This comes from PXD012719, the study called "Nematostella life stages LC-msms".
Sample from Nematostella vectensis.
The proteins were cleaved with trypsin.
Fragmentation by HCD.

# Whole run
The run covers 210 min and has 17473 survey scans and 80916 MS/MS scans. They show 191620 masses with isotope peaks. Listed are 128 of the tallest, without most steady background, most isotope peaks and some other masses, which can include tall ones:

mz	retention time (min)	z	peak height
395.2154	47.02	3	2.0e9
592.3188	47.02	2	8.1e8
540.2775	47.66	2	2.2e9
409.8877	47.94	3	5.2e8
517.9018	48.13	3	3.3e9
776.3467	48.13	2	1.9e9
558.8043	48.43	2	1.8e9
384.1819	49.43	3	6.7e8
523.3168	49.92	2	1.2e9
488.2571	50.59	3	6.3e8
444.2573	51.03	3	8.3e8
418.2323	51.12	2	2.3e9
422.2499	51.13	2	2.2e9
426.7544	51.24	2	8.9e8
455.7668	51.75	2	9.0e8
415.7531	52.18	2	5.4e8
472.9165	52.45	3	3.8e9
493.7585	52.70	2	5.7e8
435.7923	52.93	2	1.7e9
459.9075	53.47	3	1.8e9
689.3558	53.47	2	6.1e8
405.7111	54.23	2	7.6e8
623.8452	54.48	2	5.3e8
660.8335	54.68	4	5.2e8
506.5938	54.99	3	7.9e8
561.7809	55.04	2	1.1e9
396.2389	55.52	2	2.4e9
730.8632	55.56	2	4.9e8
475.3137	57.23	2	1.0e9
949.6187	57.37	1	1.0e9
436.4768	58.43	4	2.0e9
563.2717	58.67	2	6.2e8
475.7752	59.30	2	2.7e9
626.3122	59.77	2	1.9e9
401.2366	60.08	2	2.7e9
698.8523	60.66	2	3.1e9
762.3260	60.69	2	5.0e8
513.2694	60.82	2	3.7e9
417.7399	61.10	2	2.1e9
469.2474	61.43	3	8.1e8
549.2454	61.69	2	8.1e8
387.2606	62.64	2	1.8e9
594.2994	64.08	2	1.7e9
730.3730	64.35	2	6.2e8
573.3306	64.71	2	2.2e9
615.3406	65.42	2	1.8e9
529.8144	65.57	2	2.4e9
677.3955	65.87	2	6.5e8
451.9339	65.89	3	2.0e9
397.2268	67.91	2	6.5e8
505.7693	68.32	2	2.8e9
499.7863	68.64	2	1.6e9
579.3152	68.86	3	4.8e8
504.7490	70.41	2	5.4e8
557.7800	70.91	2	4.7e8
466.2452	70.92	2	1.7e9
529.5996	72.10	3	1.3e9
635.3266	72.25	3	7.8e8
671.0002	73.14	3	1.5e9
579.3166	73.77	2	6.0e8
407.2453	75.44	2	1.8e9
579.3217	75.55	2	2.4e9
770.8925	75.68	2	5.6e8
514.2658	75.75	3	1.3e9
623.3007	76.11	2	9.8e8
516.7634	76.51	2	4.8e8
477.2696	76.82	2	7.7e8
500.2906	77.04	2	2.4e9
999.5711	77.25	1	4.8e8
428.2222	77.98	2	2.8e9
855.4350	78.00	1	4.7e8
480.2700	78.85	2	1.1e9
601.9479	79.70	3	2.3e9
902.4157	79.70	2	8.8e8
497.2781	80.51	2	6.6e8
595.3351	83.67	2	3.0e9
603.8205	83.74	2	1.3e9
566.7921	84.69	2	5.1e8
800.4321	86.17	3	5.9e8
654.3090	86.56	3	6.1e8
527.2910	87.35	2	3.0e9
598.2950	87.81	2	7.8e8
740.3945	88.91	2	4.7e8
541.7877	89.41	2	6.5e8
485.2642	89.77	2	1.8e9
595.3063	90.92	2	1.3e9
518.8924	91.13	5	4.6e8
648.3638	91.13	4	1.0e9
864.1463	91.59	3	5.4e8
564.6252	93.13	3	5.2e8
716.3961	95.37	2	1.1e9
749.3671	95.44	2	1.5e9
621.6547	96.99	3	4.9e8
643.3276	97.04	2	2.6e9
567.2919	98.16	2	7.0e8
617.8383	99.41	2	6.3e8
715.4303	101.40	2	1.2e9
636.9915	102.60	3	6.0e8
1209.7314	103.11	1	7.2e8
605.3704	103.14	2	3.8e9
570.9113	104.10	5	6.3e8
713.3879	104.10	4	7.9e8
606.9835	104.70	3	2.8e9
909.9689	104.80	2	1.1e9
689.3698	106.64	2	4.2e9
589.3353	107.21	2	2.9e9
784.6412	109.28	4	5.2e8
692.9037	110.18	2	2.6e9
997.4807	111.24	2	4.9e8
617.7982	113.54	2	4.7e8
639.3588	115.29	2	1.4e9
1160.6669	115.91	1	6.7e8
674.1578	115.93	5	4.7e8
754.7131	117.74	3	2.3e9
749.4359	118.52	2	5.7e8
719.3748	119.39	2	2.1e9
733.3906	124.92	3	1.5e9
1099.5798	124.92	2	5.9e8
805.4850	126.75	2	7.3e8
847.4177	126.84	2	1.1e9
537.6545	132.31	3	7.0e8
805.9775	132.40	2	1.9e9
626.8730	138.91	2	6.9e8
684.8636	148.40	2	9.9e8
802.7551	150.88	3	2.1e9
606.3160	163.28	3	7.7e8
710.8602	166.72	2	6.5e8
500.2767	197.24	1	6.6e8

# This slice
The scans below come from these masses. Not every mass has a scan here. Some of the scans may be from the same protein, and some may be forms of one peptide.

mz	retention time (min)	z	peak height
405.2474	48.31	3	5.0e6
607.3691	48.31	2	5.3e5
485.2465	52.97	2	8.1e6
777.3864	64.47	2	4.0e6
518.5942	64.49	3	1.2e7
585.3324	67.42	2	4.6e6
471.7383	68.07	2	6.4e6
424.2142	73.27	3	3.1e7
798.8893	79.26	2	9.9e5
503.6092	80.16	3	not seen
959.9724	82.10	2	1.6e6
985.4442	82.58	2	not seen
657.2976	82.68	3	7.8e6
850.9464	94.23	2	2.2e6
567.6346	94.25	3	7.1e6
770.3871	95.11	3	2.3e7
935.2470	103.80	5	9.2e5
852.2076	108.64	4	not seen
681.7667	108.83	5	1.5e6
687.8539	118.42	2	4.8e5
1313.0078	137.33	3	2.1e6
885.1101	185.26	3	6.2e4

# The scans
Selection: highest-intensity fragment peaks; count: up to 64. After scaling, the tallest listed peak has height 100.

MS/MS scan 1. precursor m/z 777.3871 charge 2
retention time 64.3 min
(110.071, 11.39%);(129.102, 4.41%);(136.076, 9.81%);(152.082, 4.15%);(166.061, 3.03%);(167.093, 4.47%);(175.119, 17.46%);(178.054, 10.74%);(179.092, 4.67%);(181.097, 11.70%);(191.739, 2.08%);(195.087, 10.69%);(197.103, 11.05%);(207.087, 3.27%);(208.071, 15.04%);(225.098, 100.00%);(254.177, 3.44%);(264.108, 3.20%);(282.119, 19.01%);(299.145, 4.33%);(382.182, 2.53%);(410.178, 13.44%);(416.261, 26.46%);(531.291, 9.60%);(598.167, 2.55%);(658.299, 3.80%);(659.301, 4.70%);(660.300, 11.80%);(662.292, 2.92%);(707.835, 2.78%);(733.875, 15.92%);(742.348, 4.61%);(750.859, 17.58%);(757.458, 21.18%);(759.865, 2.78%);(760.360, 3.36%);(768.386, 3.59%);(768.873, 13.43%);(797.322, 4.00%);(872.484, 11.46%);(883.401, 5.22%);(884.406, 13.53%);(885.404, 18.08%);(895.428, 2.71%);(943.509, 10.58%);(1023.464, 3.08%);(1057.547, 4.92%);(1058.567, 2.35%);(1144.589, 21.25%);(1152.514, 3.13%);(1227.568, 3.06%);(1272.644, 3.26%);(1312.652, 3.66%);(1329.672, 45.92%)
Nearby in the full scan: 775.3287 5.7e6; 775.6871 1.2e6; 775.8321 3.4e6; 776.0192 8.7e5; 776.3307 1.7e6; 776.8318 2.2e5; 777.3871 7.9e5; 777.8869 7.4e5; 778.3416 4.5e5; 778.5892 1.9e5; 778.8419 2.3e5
Explained peaks: 175.119 = y1 +R, 416.261 = y3 +QL, 531.291 = y4 +D, 757.458 = y6 +LI, 872.484 = y7 +D, 943.509 = y8 +A, 1057.547 = y9 +N, 1144.589 = y10 +S, 1272.644 = y11 +Q, 1329.672 = y12 +G, 733.875 = y13(2+) +H, 225.098 = b2 +SH, 282.119 = b3 +G, 410.178 = b4 +Q, 797.322 = b8, 1312.652 = y12-NH3, 207.087 = b2-H2O, 264.108 = b3-H2O, 197.103 = a2, 382.182 = a4, 768.386 = p-H2O(2+), 768.873 = p-NH3(2+), 167.093 = HG-CO internal, 195.087 = HG internal, 110.071 = immonium H
Top candidate: SHGQSNADLIDQLR
Conf.: very high, 99%
Close rivals: none in contention

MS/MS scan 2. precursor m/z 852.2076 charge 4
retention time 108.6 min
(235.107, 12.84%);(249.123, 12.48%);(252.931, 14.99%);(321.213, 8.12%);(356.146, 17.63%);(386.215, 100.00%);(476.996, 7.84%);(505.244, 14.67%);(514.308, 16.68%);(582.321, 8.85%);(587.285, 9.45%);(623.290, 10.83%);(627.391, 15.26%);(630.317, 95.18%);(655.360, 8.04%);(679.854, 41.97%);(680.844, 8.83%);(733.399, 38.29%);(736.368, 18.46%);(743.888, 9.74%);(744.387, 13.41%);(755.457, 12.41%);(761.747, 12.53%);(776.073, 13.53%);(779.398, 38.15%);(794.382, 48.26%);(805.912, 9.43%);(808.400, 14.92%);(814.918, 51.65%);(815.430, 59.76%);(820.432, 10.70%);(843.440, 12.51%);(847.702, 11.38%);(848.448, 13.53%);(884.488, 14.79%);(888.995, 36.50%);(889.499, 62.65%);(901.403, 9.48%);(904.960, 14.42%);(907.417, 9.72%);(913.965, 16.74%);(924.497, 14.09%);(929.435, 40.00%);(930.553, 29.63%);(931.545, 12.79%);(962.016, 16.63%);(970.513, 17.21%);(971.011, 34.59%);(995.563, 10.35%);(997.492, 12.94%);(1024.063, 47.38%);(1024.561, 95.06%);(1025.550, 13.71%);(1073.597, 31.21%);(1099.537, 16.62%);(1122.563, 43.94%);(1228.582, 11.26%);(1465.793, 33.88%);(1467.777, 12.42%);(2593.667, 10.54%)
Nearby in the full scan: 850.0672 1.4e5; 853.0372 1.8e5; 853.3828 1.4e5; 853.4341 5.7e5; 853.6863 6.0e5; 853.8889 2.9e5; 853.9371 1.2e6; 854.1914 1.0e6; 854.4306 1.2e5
Explained peaks: 386.215 = y4, 514.308 = y5 +K, 627.391 = y6 +L, 755.457 = y7 +Q, 884.488 = y8 +E, 1465.793 = y13, 733.399 = y13(2+), 888.995 = y16(2+) +PTL, 924.497 = y17(2+) +A, 995.563 = y19(2+) +AA, 1024.063 = y20(2+) +G, 1073.597 = y21(2+) +V, 761.747 = y22(3+) +H, 505.244 = b11(2+), 1122.563 = b12 +I, 630.317 = b13(2+) +H, 679.854 = b14(2+) +V, 743.888 = b16(2+) +GA, 779.398 = b17(2+) +A, 814.918 = b18(2+) +A, 913.965 = b20(2+) +PT, 970.513 = b21(2+) +L, 805.912 = b18-H2O(2+), 904.960 = b20-H2O(2+), 962.016 = b21-NH3(2+), 847.702 = p-NH3(4+), 356.146 = PEE internal, 744.387 = b16(2+)+i, 889.499 = y16(2+)+i, 971.011 = b21(2+)+i, 1024.561 = y20(2+)+i
Top candidate: KGHAAGGPFDAIHVGAAAPTLPEELLEQLKPGGR at M+1
Conf.: high, 90%
Close rivals: none in contention

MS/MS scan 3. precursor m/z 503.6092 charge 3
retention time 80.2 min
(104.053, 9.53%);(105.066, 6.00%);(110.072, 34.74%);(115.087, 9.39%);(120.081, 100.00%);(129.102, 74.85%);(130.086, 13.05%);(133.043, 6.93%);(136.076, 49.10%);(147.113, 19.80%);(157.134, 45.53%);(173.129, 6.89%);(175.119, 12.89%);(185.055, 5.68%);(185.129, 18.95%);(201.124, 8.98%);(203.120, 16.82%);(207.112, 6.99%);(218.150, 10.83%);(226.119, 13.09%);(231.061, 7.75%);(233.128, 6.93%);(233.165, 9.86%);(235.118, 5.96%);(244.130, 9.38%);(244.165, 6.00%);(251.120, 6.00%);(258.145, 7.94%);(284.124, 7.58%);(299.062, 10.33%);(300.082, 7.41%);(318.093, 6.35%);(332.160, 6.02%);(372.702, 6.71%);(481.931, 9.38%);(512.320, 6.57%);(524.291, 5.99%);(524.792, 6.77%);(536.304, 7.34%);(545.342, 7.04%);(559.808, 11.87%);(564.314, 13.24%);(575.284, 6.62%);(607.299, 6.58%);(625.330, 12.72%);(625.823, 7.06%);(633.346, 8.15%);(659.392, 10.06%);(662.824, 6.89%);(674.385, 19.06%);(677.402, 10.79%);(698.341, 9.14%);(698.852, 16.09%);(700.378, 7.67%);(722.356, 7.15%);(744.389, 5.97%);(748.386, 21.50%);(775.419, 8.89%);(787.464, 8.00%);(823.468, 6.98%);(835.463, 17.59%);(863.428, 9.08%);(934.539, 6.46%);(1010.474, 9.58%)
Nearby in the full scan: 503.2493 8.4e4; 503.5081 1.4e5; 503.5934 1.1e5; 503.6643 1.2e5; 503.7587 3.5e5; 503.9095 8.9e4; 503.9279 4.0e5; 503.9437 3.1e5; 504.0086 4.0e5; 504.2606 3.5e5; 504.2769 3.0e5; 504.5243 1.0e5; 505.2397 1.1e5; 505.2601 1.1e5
Explained peaks: 175.119 = y1 +R, 545.342 = y4 +EIK, 674.385 = y5 +E, 787.464 = y6 +L, 934.539 = y7 +F, 633.346 = y10(2+) +PYA, 244.130 = b2 +KD, 575.284 = b5 +PYA, 722.356 = b6 +F, 226.119 = b2-H2O, 332.160 = PYA internal, 120.081 = immonium F, 136.076 = immonium Y
Top candidate: KDPYAFLEEIKR
Conf.: very high, 99%
Close rivals: none in contention

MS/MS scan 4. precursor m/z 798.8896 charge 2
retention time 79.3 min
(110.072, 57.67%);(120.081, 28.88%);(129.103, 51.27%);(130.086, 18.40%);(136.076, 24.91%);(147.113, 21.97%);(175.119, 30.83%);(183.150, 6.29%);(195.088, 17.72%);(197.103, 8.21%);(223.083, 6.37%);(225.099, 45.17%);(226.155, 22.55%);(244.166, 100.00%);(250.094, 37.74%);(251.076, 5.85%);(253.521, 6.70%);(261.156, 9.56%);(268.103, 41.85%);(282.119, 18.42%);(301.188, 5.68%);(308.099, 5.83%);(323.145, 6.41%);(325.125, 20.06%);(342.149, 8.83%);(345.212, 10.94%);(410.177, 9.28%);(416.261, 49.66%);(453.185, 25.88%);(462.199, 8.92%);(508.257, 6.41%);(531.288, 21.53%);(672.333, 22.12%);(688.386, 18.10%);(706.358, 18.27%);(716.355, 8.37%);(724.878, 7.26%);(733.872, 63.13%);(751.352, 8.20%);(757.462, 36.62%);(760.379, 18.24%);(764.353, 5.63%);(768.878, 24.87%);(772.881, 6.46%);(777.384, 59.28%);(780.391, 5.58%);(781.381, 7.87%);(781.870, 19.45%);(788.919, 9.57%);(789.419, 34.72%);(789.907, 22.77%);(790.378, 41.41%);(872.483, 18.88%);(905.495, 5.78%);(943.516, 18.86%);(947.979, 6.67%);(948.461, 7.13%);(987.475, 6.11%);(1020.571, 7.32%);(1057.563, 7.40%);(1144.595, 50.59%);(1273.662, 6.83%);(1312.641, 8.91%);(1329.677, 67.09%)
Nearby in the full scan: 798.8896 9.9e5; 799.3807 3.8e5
Relative to scan 1, this peptide measures about 43.00 Da heavier. Recurring here: that scan's y4, y6, y7, y8, y9, y10, y12 and y13(2+). Shifted by that mass: scan 1's b2 to 268.103, b3 to 325.125, b4 to 453.185.
Explained peaks: 175.119 = y1 +R, 416.261 = y3 +QL, 531.288 = y4 +D, 757.462 = y6 +LI, 872.483 = y7 +D, 943.516 = y8 +A, 1057.563 = y9 +N, 1144.595 = y10 +S, 1329.677 = y12 +GQ, 733.872 = y13(2+) +H, 268.103 = b2 +[Carbamyl]-SH, 325.125 = b3 +G, 453.185 = b4 +Q, 1312.641 = y12-NH3, 250.094 = b2-H2O, 790.378 = p-NH3(2+), 195.088 = HG internal, 323.145 = HGQ internal, 410.177 = HGQS internal, 110.072 = immonium H
Top candidate: [Carbamyl]-SHGQSNADLIDQLR
Conf.: high, 85%
Close rivals: other, very low, 15%

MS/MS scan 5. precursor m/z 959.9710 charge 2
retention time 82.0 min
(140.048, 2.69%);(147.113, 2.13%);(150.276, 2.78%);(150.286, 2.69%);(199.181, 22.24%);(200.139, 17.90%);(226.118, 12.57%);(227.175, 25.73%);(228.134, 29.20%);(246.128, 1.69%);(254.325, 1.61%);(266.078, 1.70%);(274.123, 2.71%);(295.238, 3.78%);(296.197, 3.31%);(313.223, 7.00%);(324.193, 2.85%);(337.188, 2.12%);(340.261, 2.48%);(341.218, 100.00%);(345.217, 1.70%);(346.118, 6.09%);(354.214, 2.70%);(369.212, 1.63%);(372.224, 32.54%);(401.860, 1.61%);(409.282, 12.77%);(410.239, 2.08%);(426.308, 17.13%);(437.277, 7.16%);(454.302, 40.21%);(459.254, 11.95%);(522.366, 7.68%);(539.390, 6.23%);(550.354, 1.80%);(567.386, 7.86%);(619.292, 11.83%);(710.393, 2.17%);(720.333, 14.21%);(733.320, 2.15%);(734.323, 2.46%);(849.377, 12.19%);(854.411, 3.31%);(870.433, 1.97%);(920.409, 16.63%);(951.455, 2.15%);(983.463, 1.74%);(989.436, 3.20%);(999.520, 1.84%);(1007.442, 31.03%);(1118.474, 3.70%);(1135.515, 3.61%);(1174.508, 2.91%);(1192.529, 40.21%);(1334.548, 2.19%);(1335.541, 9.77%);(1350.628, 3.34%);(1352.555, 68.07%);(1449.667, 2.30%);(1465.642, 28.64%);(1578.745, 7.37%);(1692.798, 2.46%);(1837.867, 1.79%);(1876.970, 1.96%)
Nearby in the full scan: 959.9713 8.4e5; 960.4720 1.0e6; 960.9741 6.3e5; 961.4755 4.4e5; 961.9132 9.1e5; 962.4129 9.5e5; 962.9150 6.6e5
Explained peaks: 147.113 = y1 +K, 372.224 = y3 +PQ, 459.254 = y4 +S, 619.292 = y5 +C[Carbamidomethyl], 720.333 = y6 +T, 849.377 = y7 +E, 920.409 = y8 +A, 1007.442 = y9 +S, 1135.515 = y10 +Q, 1192.529 = y11 +G, 1352.555 = y12 +C[Carbamidomethyl], 1465.642 = y13 +L, 733.320 = y13(2+), 1578.745 = y14 +L, 227.175 = b2 +IL, 341.218 = b3 +N, 454.302 = b4 +L, 567.386 = b5 +L, 999.520 = b9, 354.214 = y3-H2O, 989.436 = y9-H2O, 1118.474 = y10-NH3, 1174.508 = y11-H2O, 1334.548 = y12-H2O, 1335.541 = y12-NH3, 324.193 = b3-NH3, 437.277 = b4-NH3, 550.354 = b5-NH3, 710.393 = b6-NH3, 199.181 = a2, 313.223 = a3, 426.308 = a4, 539.390 = a5, 951.455 = p-NH3(2+), 200.139 = LN-CO internal, 226.118 = PQ internal, 228.134 = LN internal, 246.128 = LC[Carbamidomethyl]-CO internal, 274.123 = LC[Carbamidomethyl] internal, 346.118 = C[Carbamidomethyl]GQ internal
Top candidate: ILNLLC[Carbamidomethyl]GQSAETC[Carbamidomethyl]SPQK
Conf.: very high, 99%
Close rivals: none in contention

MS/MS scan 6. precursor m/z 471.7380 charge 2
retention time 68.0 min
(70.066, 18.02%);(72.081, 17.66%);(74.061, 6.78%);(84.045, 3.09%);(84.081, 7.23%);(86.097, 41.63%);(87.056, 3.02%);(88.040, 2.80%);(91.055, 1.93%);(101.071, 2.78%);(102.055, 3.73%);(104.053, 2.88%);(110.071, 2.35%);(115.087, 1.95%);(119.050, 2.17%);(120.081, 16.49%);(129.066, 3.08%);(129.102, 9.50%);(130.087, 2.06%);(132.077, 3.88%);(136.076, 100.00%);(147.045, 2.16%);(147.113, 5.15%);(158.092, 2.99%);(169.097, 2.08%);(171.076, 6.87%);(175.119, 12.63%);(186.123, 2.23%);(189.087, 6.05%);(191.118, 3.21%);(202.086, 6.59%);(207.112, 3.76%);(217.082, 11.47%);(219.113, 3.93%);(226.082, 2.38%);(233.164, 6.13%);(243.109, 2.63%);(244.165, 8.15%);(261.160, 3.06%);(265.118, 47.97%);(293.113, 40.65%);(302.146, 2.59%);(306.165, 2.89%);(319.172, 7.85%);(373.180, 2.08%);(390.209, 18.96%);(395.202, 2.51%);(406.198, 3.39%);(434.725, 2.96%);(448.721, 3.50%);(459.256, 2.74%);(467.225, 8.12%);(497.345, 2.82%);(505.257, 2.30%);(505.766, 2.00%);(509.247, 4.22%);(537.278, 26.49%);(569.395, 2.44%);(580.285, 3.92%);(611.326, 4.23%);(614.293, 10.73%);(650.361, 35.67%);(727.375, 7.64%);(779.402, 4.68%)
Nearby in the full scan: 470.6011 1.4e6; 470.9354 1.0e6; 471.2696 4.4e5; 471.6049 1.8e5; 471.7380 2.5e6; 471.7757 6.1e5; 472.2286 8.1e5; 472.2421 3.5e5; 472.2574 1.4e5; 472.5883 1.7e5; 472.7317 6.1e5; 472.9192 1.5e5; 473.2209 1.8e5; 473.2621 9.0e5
Explained peaks: 175.119 = y1 +R, 319.172 = y3 +GS, 390.209 = y4 +A, 537.278 = y5 +F, 650.361 = y6 +L, 779.402 = y7 +E, 293.113 = b2 +YE, 406.198 = b3 +L, 158.092 = y1-NH3, 302.146 = y3-NH3, 373.180 = y4-NH3, 265.118 = a2, 101.071 = AG-CO internal, 129.066 = AG internal, 191.118 = FA-CO internal, 219.113 = FA internal, 233.164 = LF-CO internal, 261.160 = LF internal, 84.045 = immonium E-H2O, 86.097 = immonium L/I, 102.055 = immonium E, 120.081 = immonium F, 136.076 = immonium Y
Top candidate: YELFAGSR
Conf.: very high, 99%
Close rivals: none in contention

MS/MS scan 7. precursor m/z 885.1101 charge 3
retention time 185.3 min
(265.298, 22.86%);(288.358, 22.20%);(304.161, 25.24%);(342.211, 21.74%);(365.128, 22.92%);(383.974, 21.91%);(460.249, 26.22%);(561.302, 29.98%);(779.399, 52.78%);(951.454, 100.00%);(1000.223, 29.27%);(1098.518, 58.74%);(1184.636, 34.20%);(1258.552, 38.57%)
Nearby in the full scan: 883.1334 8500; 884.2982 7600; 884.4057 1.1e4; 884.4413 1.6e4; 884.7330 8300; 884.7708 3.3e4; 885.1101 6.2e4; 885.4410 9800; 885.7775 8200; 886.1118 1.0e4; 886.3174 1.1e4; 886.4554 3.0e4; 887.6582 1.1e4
Explained peaks: 951.454 = y8, 1098.518 = y19(2+)
Top candidate: GERIDILMDKAETLDNSAQTFQR at M+2
Conf.: low, 60%
Close rivals: other, low, 40%

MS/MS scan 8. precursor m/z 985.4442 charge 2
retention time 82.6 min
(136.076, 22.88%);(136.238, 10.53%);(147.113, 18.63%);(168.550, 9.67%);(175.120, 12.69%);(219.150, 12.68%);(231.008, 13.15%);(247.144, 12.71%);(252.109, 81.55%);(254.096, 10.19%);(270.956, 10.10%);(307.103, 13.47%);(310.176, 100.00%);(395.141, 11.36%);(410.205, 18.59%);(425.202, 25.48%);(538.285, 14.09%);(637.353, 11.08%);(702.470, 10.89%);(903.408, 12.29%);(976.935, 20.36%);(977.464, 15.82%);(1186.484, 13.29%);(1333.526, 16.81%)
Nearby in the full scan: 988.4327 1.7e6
Explained peaks: 147.113 = y1 +K, 310.176 = y2 +Y, 425.202 = y3 +D, 538.285 = y4 +L, 637.353 = y5 +V, 252.109 = b2 +HN, 1333.526 = b11, 976.935 = p-NH3(2+), 136.076 = immonium Y
Top candidate: HNSGTYNNQWMVLDYK
Conf.: high, 90%
Close rivals: none in contention

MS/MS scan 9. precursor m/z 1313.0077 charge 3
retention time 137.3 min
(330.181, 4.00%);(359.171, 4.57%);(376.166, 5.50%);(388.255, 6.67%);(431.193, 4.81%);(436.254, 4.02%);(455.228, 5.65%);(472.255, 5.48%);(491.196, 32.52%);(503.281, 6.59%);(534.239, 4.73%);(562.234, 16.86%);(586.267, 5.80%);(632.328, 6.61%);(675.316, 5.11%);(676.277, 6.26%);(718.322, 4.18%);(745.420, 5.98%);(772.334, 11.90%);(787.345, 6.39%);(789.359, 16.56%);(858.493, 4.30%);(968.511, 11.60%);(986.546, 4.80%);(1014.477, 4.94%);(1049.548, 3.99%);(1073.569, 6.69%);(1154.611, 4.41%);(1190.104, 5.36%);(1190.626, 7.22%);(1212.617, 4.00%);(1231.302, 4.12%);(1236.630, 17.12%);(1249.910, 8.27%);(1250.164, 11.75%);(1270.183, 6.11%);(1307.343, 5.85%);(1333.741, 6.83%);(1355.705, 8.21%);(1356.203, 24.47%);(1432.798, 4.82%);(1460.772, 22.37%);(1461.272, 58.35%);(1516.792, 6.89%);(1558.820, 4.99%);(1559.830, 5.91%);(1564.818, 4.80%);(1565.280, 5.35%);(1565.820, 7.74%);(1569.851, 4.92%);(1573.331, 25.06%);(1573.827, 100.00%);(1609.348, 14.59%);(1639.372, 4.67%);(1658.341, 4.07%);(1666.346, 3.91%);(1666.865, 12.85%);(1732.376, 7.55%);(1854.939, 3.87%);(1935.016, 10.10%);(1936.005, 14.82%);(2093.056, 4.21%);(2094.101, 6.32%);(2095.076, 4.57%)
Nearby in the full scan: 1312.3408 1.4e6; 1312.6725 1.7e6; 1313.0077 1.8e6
Explained peaks: 388.255 = y3 +QLK, 503.281 = y4 +D, 632.328 = y5 +E, 745.420 = y6 +L, 858.493 = y7 +I, 986.546 = y8 +Q, 1333.741 = y11 +YAL, 1432.798 = y12 +V, 1569.851 = y13 +H, 1935.016 = y16 +PHM, 2093.056 = y18 +SA, 1356.203 = y24(2+), 1461.272 = y26(2+) +PI, 1573.827 = y28(2+) +PQ, 1609.348 = y29(2+) +A, 1666.865 = y30(2+) +D, 1732.376 = y31(2+) +M, 1236.630 = y33(3+) +PF, 472.255 = b4, 718.322 = b6 +MD, 789.359 = b7 +A, 1014.477 = b9 +PQ, 1516.792 = y27-NH3(2+), 1564.818 = y28-H2O(2+), 1565.280 = y28-NH3(2+), 1658.341 = y30-NH3(2+), 455.228 = b4-NH3, 586.267 = b5-NH3, 772.334 = b7-NH3, 359.171 = NPF internal, 376.166 = PFM internal, 436.254 = PQPI internal, 491.196 = PFMD internal, 562.234 = PFMDA internal, 1936.005 = y16+i
Top candidate: LNPFMDAPQPIGFQ[Deamidated]ATISAPHMHVYALQILEDQLK at M+2
Conf.: low, 60%
Close rivals: LNPFMDAPQPIGFQATISAPHMHVYALQILEDQLK at M+3, very low, 15%; LNPFMDAPQ[Deamidated]PIGFQATISAPHMHVYALQILEDQLK at M+2, very low, 10%
A deamidated peptide is hard to tell from a heavier isotope of the unmodified one.

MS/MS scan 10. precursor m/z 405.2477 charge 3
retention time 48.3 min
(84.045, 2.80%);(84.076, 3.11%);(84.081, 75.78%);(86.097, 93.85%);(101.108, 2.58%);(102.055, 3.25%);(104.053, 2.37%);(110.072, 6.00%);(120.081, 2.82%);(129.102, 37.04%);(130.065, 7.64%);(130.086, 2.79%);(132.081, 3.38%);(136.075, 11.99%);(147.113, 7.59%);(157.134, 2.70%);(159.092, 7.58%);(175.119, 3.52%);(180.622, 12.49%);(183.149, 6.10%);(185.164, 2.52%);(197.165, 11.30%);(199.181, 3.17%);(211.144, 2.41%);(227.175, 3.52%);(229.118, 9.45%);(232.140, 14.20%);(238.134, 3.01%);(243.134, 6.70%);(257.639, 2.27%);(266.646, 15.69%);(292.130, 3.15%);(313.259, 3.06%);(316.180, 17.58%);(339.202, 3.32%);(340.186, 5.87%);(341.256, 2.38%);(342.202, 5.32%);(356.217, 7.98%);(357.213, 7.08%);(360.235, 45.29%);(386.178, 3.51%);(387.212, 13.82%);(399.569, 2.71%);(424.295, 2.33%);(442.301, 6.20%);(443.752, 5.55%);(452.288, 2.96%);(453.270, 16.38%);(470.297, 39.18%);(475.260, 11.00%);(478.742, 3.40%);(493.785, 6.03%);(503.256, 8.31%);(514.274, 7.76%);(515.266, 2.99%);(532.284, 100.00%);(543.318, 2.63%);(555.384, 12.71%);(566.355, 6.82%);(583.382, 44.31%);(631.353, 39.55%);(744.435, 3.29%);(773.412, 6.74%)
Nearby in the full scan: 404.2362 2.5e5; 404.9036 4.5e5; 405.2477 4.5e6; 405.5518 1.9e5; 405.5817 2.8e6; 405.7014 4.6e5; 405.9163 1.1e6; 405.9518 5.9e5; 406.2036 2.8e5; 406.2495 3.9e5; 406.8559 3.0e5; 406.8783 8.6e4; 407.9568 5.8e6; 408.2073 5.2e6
Explained peaks: 147.113 = y1 +K, 360.235 = y3 +GR, 180.622 = y3(2+), 475.260 = y4 +D, 238.134 = y4(2+), 532.284 = y5 +G, 266.646 = y5(2+), 631.353 = y6 +V, 316.180 = y6(2+), 744.435 = y7 +I, 493.785 = y9(2+) +EL, 543.318 = y10(2+) +V, 357.213 = b3 +KVE, 470.297 = b4 +L, 583.382 = b5 +I, 129.102 = y1-H2O, 130.086 = y1-NH3, 514.274 = y5-H2O, 257.639 = y5-H2O(2+), 211.144 = b2-NH3, 339.202 = b3-H2O, 340.186 = b3-NH3, 452.288 = b4-H2O, 453.270 = b4-NH3, 566.355 = b5-NH3, 101.108 = a1, 442.301 = a4, 555.384 = a5, 399.569 = p-NH3(3+), 199.181 = LI-CO internal, 227.175 = LI internal, 229.118 = VE internal, 243.134 = EL internal, 342.202 = VEL internal, 356.217 = ELI internal, 386.178 = GDGR internal, 84.045 = immonium E-H2O, 84.081 = immonium K-NH3, 86.097 = immonium L/I, 102.055 = immonium E
Top candidate: KVELIVGDGRK
Conf.: very high, 99%
Close rivals: none in contention

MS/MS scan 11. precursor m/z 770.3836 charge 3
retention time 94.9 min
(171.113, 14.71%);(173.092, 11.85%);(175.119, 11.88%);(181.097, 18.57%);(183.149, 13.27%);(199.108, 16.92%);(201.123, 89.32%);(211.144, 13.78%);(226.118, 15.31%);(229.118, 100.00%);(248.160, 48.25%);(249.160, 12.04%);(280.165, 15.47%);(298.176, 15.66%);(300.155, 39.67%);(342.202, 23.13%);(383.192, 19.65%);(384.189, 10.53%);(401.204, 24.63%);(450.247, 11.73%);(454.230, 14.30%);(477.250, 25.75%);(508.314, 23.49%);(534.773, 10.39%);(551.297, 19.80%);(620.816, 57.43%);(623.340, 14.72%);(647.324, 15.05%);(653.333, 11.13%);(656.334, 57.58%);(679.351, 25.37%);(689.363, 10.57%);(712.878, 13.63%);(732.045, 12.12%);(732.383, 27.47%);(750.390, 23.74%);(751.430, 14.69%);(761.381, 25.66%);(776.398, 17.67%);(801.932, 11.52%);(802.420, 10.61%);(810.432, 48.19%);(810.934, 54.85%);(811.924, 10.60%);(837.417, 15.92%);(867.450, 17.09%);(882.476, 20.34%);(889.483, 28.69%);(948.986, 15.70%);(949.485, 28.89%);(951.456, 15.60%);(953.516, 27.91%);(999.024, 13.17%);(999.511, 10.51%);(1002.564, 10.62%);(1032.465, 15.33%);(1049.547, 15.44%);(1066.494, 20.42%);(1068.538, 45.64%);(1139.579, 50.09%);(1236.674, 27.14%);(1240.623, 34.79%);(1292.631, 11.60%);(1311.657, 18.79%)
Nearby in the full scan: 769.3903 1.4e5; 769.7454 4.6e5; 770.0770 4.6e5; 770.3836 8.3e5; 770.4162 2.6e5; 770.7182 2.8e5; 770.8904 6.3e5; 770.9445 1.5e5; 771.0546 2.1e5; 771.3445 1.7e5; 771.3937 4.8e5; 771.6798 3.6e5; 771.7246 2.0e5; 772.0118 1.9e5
Explained peaks: 175.119 = y1 +R, 450.247 = y3 +FQ, 551.297 = y4 +T, 679.351 = y5 +Q, 750.390 = y6 +A, 837.417 = y7 +S, 951.456 = y8 +N, 1066.494 = y9 +D, 229.118 = b2 +ID, 342.202 = b3 +I, 732.383 = y6-H2O, 882.476 = b8-H2O, 201.123 = a2
Top candidate: IDILMDKAETLDNSAQTFQR
Conf.: very high, 99%
Close rivals: none in contention

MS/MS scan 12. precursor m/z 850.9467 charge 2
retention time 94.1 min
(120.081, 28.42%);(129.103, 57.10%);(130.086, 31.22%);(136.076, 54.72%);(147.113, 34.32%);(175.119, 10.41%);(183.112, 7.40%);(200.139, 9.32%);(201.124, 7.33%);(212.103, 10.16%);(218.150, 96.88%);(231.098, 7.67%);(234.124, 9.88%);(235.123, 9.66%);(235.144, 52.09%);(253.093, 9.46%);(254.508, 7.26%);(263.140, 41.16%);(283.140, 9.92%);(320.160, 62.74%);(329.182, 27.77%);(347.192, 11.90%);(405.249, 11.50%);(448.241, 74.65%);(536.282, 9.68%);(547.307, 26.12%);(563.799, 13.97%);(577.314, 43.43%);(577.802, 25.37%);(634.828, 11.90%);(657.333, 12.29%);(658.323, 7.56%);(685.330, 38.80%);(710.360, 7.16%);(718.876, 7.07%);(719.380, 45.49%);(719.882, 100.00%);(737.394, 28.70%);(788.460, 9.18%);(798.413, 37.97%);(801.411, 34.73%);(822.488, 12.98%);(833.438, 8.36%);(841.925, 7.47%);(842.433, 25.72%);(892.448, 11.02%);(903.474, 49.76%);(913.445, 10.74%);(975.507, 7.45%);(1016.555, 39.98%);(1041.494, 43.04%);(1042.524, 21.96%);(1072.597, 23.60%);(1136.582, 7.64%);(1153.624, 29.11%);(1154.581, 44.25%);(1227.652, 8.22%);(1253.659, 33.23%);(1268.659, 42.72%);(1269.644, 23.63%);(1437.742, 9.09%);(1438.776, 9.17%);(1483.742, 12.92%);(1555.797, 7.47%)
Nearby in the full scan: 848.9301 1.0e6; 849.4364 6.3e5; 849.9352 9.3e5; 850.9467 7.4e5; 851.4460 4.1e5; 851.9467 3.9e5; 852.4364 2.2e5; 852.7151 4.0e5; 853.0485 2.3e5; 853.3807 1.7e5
Explained peaks: 147.113 = y1 +K, 218.150 = y2 +A, 347.192 = y3 +E, 448.241 = y4 +T, 547.307 = y5 +V, 788.460 = y7 +QL, 903.474 = y8 +D, 1016.555 = y9 +I, 1153.624 = y10 +H, 577.314 = y10(2+), 1268.659 = y11 +D, 634.828 = y11(2+), 719.882 = y13(2+) +GI, 801.411 = y14(2+) +Y, 263.140 = b2 +VY, 320.160 = b3 +G, 685.330 = b6 +IDH, 798.413 = b7 +I, 913.445 = b8 +D, 1041.494 = b9 +Q, 1154.581 = b10 +L, 577.802 = b10(2+), 1253.659 = b11 +V, 1483.742 = b13 +TE, 129.103 = y1-H2O, 130.086 = y1-NH3, 200.139 = y2-H2O, 201.124 = y2-NH3, 329.182 = y3-H2O, 1136.582 = b10-H2O, 235.144 = a2, 657.333 = a6, 842.433 = p-NH3(2+), 231.098 = TE internal, 253.093 = DH internal, 136.076 = immonium Y
Top candidate: VYGIDHIDQLVTEAK
Conf.: very high, 99%
Close rivals: none in contention

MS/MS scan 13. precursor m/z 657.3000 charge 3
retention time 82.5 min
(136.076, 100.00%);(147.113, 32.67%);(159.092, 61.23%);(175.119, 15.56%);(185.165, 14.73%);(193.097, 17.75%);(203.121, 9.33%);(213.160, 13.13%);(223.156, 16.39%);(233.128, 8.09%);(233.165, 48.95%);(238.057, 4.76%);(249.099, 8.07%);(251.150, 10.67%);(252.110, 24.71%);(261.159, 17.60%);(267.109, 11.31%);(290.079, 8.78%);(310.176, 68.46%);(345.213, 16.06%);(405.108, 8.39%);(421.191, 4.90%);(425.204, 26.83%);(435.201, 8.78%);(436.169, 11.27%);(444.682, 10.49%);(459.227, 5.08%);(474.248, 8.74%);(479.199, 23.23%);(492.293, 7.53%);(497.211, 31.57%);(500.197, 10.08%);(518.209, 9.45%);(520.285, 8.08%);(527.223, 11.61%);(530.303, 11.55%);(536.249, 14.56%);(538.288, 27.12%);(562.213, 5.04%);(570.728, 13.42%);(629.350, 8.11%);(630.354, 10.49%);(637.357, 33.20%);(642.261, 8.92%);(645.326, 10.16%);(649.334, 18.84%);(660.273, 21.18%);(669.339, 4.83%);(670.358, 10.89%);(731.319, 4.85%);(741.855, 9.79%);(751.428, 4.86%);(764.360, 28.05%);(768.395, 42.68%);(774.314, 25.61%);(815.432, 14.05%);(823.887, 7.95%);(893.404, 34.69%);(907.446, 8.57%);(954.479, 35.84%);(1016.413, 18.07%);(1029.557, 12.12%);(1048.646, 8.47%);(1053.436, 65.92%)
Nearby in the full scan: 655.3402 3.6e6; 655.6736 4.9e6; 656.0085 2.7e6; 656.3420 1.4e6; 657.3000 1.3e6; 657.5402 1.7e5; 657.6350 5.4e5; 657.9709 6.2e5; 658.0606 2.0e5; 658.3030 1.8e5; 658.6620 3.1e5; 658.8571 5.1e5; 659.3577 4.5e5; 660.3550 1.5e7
Same neutral mass as scan 8, at another charge and at about the same time. Recurring here: scan 8's b2, y1, y2, y3, y4 and y5.
Explained peaks: 147.113 = y1 +K, 310.176 = y2 +Y, 425.204 = y3 +D, 538.288 = y4 +L, 637.357 = y5 +V, 768.395 = y6 +M, 954.479 = y7 +W, 252.110 = b2 +HN, 497.211 = b5 +SGT, 660.273 = b6 +Y, 774.314 = b7 +N, 444.682 = b8(2+) +N, 1016.413 = b9 +Q, 520.285 = y4-H2O, 479.199 = b5-H2O, 642.261 = b6-H2O, 436.169 = b8-NH3(2+), 500.197 = b9-NH3(2+), 185.165 = VL-CO internal, 213.160 = VL internal, 459.227 = MVLD internal, 136.076 = immonium Y, 159.092 = immonium W
Top candidate: HNSGTYNNQWMVLDYK
Conf.: very high, 99%
Close rivals: none in contention

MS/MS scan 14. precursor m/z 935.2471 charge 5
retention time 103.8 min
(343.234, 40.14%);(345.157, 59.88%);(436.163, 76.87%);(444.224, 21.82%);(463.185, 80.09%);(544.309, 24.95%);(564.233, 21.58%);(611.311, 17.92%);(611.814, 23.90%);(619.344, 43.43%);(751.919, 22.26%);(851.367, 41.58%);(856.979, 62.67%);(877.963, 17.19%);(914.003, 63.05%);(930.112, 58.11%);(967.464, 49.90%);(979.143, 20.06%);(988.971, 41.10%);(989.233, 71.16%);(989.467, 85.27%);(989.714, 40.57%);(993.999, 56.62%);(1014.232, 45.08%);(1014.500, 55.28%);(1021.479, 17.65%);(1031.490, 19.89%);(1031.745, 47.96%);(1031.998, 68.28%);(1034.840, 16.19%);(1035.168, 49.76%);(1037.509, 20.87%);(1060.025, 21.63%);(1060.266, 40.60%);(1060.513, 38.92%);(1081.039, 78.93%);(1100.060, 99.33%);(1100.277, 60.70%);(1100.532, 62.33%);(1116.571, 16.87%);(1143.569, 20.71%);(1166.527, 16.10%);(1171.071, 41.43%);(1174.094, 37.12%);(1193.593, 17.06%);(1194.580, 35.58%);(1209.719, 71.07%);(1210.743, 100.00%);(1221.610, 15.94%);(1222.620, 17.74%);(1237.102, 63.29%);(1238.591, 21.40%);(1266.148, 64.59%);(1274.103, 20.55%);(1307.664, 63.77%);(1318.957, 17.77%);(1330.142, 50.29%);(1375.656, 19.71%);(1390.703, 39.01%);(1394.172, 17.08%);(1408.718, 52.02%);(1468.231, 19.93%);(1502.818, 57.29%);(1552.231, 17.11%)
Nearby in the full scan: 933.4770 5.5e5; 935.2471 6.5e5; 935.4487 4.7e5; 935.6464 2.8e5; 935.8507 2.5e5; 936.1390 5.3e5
Explained peaks: 343.234 = y3 +PVK, 619.344 = y5 +FE, 1221.610 = y10, 611.311 = y10(2+), 1193.593 = y20(2+), 1237.102 = y21(2+) +S, 1330.142 = y22(2+) +W, 1394.172 = y23(2+) +Q, 1034.840 = y26(3+) +PAF, 436.163 = b3 +FQC[Carbamidomethyl], 611.814 = y10(2+)+i, 1035.168 = y26(3+)+i, 1222.620 = y10+i
Top candidate: FQC[Carbamidomethyl]IAVSGPTHDQQPAFQWSTSEWEKPLGHPDKFDFEPVK at M+1
Conf.: low, 55%
Close rivals: other, low, 45%

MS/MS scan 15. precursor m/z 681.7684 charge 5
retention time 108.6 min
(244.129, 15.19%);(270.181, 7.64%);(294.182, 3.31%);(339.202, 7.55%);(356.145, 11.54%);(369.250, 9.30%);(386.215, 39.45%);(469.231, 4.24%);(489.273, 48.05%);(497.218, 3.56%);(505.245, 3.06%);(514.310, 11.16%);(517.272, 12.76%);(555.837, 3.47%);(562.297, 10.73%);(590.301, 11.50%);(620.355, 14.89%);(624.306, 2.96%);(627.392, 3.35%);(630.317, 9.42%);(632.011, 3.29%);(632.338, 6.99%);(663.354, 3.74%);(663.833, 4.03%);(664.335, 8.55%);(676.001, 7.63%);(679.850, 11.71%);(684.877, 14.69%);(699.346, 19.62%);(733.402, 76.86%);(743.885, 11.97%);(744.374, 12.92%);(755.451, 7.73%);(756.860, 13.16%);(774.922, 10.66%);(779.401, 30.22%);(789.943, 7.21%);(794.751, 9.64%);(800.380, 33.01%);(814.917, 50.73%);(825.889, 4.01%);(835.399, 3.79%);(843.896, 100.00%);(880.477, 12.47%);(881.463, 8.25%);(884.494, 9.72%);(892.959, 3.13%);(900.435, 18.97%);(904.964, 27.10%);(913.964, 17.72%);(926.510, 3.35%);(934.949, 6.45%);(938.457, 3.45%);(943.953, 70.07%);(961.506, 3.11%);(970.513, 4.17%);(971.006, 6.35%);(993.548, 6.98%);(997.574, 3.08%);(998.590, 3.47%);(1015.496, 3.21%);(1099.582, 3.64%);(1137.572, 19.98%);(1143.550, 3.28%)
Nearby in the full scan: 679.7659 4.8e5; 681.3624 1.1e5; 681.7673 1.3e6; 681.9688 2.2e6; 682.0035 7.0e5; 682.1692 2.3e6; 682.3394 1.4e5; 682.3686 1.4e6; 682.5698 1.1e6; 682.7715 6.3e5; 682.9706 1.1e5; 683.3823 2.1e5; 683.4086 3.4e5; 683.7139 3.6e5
Explained peaks: 386.215 = y4, 514.310 = y5 +K, 627.392 = y6 +L, 755.451 = y7 +Q, 884.494 = y8 +E, 997.574 = y9 +L, 555.837 = y10(2+) +L, 620.355 = y11(2+) +E, 684.877 = y12(2+) +E, 733.402 = y13(2+) +P, 489.273 = y13(3+), 789.943 = y14(2+) +L, 505.245 = b11(2+), 630.317 = b13(2+) +IH, 679.850 = b14(2+) +V, 743.885 = b16(2+) +GA, 779.401 = b17(2+) +A, 814.917 = b18(2+) +A, 913.964 = b20(2+) +PT, 970.513 = b21(2+) +L, 880.477 = y16-NH3(2+), 904.964 = b20-H2O(2+), 961.506 = b21-H2O(2+), 356.145 = PEE internal, 469.231 = LPEE internal, 971.006 = b21(2+)+i
Top candidate: KGHAAGGPFDAIHVGAAAPTLPEELLEQLKPGGR
Conf.: very high, 99%
Close rivals: none in contention

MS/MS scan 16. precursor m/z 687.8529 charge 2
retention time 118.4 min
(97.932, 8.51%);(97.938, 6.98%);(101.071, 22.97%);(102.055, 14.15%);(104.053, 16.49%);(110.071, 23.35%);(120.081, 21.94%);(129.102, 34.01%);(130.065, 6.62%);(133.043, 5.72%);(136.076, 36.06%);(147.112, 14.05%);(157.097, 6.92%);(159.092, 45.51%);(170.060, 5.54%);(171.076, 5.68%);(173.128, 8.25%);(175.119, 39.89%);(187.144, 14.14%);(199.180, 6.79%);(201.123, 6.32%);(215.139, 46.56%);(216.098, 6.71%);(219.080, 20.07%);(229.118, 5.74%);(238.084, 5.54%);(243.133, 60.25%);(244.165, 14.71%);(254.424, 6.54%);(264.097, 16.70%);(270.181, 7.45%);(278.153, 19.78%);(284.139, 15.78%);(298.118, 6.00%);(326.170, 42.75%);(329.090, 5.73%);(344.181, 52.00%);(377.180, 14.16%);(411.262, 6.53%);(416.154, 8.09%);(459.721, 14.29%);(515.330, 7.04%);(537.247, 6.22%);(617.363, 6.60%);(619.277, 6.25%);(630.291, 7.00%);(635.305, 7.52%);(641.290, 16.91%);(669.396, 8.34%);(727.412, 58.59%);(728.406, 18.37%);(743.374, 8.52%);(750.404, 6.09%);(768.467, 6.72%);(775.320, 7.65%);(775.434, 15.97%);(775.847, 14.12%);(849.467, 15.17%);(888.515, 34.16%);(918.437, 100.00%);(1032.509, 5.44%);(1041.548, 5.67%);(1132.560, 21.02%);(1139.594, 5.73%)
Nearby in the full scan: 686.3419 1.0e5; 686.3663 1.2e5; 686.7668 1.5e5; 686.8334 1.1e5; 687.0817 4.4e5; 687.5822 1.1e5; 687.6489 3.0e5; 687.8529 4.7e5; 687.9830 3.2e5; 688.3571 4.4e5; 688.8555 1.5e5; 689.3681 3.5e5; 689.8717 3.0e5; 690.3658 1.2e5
Explained peaks: 147.112 = y1 +K, 278.153 = y2 +M, 635.305 = y5 +LED, 918.437 = y7 +PW, 459.721 = y7(2+), 1132.560 = y9 +TL, 243.133 = b2 +LE, 344.181 = b3 +T, 129.102 = y1-H2O, 326.170 = b3-H2O, 215.139 = a2, 641.290 = PWLED internal, 102.055 = immonium E, 104.053 = immonium M, 159.092 = immonium W
Top candidate: LETLPWLEDMK
Conf.: very high, 99%
Close rivals: none in contention

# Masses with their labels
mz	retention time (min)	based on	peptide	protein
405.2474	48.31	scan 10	KVELIVGDGRK	Protein-L-isoaspartate(D-aspartate) O-methyltransferase (A7RWP0)
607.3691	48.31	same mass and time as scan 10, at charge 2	KVELIVGDGRK	Protein-L-isoaspartate(D-aspartate) O-methyltransferase (A7RWP0)
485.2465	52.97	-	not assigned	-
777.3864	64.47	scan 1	SHGQSNADLIDQLR	Protein-L-isoaspartate(D-aspartate) O-methyltransferase (A7RWP0)
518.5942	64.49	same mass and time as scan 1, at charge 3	SHGQSNADLIDQLR	Protein-L-isoaspartate(D-aspartate) O-methyltransferase (A7RWP0)
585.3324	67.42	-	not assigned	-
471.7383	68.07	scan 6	YELFAGSR	Reticulocalbin-3 (A7SYP9)
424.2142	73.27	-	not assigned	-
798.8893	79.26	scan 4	[Carbamyl]-SHGQSNADLIDQLR	Protein-L-isoaspartate(D-aspartate) O-methyltransferase (A7RWP0)
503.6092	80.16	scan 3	KDPYAFLEEIKR	Vesicle-associated membrane protein 7 (A7RXX6)
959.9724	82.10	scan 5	ILNLLC[Carbamidomethyl]GQSAETC[Carbamidomethyl]SPQK	SSD domain-containing protein (A7S0G1)
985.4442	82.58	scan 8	HNSGTYNNQWMVLDYK	Phospholipase B-like (A7S8R6)
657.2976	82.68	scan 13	HNSGTYNNQWMVLDYK	Phospholipase B-like (A7S8R6)
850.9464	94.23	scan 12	VYGIDHIDQLVTEAK	Protein-L-isoaspartate(D-aspartate) O-methyltransferase (A7RWP0)
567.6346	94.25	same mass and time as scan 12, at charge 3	VYGIDHIDQLVTEAK	Protein-L-isoaspartate(D-aspartate) O-methyltransferase (A7RWP0)
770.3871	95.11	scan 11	IDILMDKAETLDNSAQTFQR	Vesicle-associated membrane protein 7 (A7RXX6)
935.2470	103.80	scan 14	FQC[Carbamidomethyl]IAVSGPTHDQQPAFQWSTSEWEKPLGHPDKFDFEPVK at M+1 (uncertain)	Phospholipase B-like (A7S8R6), if the peptide is right
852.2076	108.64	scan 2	KGHAAGGPFDAIHVGAAAPTLPEELLEQLKPGGR at M+1	Protein-L-isoaspartate(D-aspartate) O-methyltransferase (A7RWP0)
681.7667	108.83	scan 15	KGHAAGGPFDAIHVGAAAPTLPEELLEQLKPGGR	Protein-L-isoaspartate(D-aspartate) O-methyltransferase (A7RWP0)
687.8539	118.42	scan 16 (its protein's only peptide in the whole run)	LETLPWLEDMK	SH3 domain-containing protein (A7RRM2) (rests on one peptide)
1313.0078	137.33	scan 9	LNPFMDAPQPIGFQ[Deamidated]ATISAPHMHVYALQILEDQLK at M+2 (uncertain)	Protein-L-isoaspartate(D-aspartate) O-methyltransferase (A7RWP0)
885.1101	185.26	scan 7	GERIDILMDKAETLDNSAQTFQR at M+2 (uncertain)	Vesicle-associated membrane protein 7 (A7RXX6), if the peptide is right

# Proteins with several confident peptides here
- Scans 1, 2, 4, 9, 10, 12 and 15: 5 peptides of Protein-L-isoaspartate(D-aspartate) O-methyltransferase (NEMVEDRAFT_v1g203274, A7RWP0). These scans cover residues 5-18, 43-77, 106-120 and 135-178 of its 200 residues.
- Scans 3 and 11: 2 peptides of Vesicle-associated membrane protein 7 (NEMVEDRAFT_v1g183227, A7RXX6). These scans cover residues 73-84 and 157-176 of its 218 residues. Scan 7 may belong here too.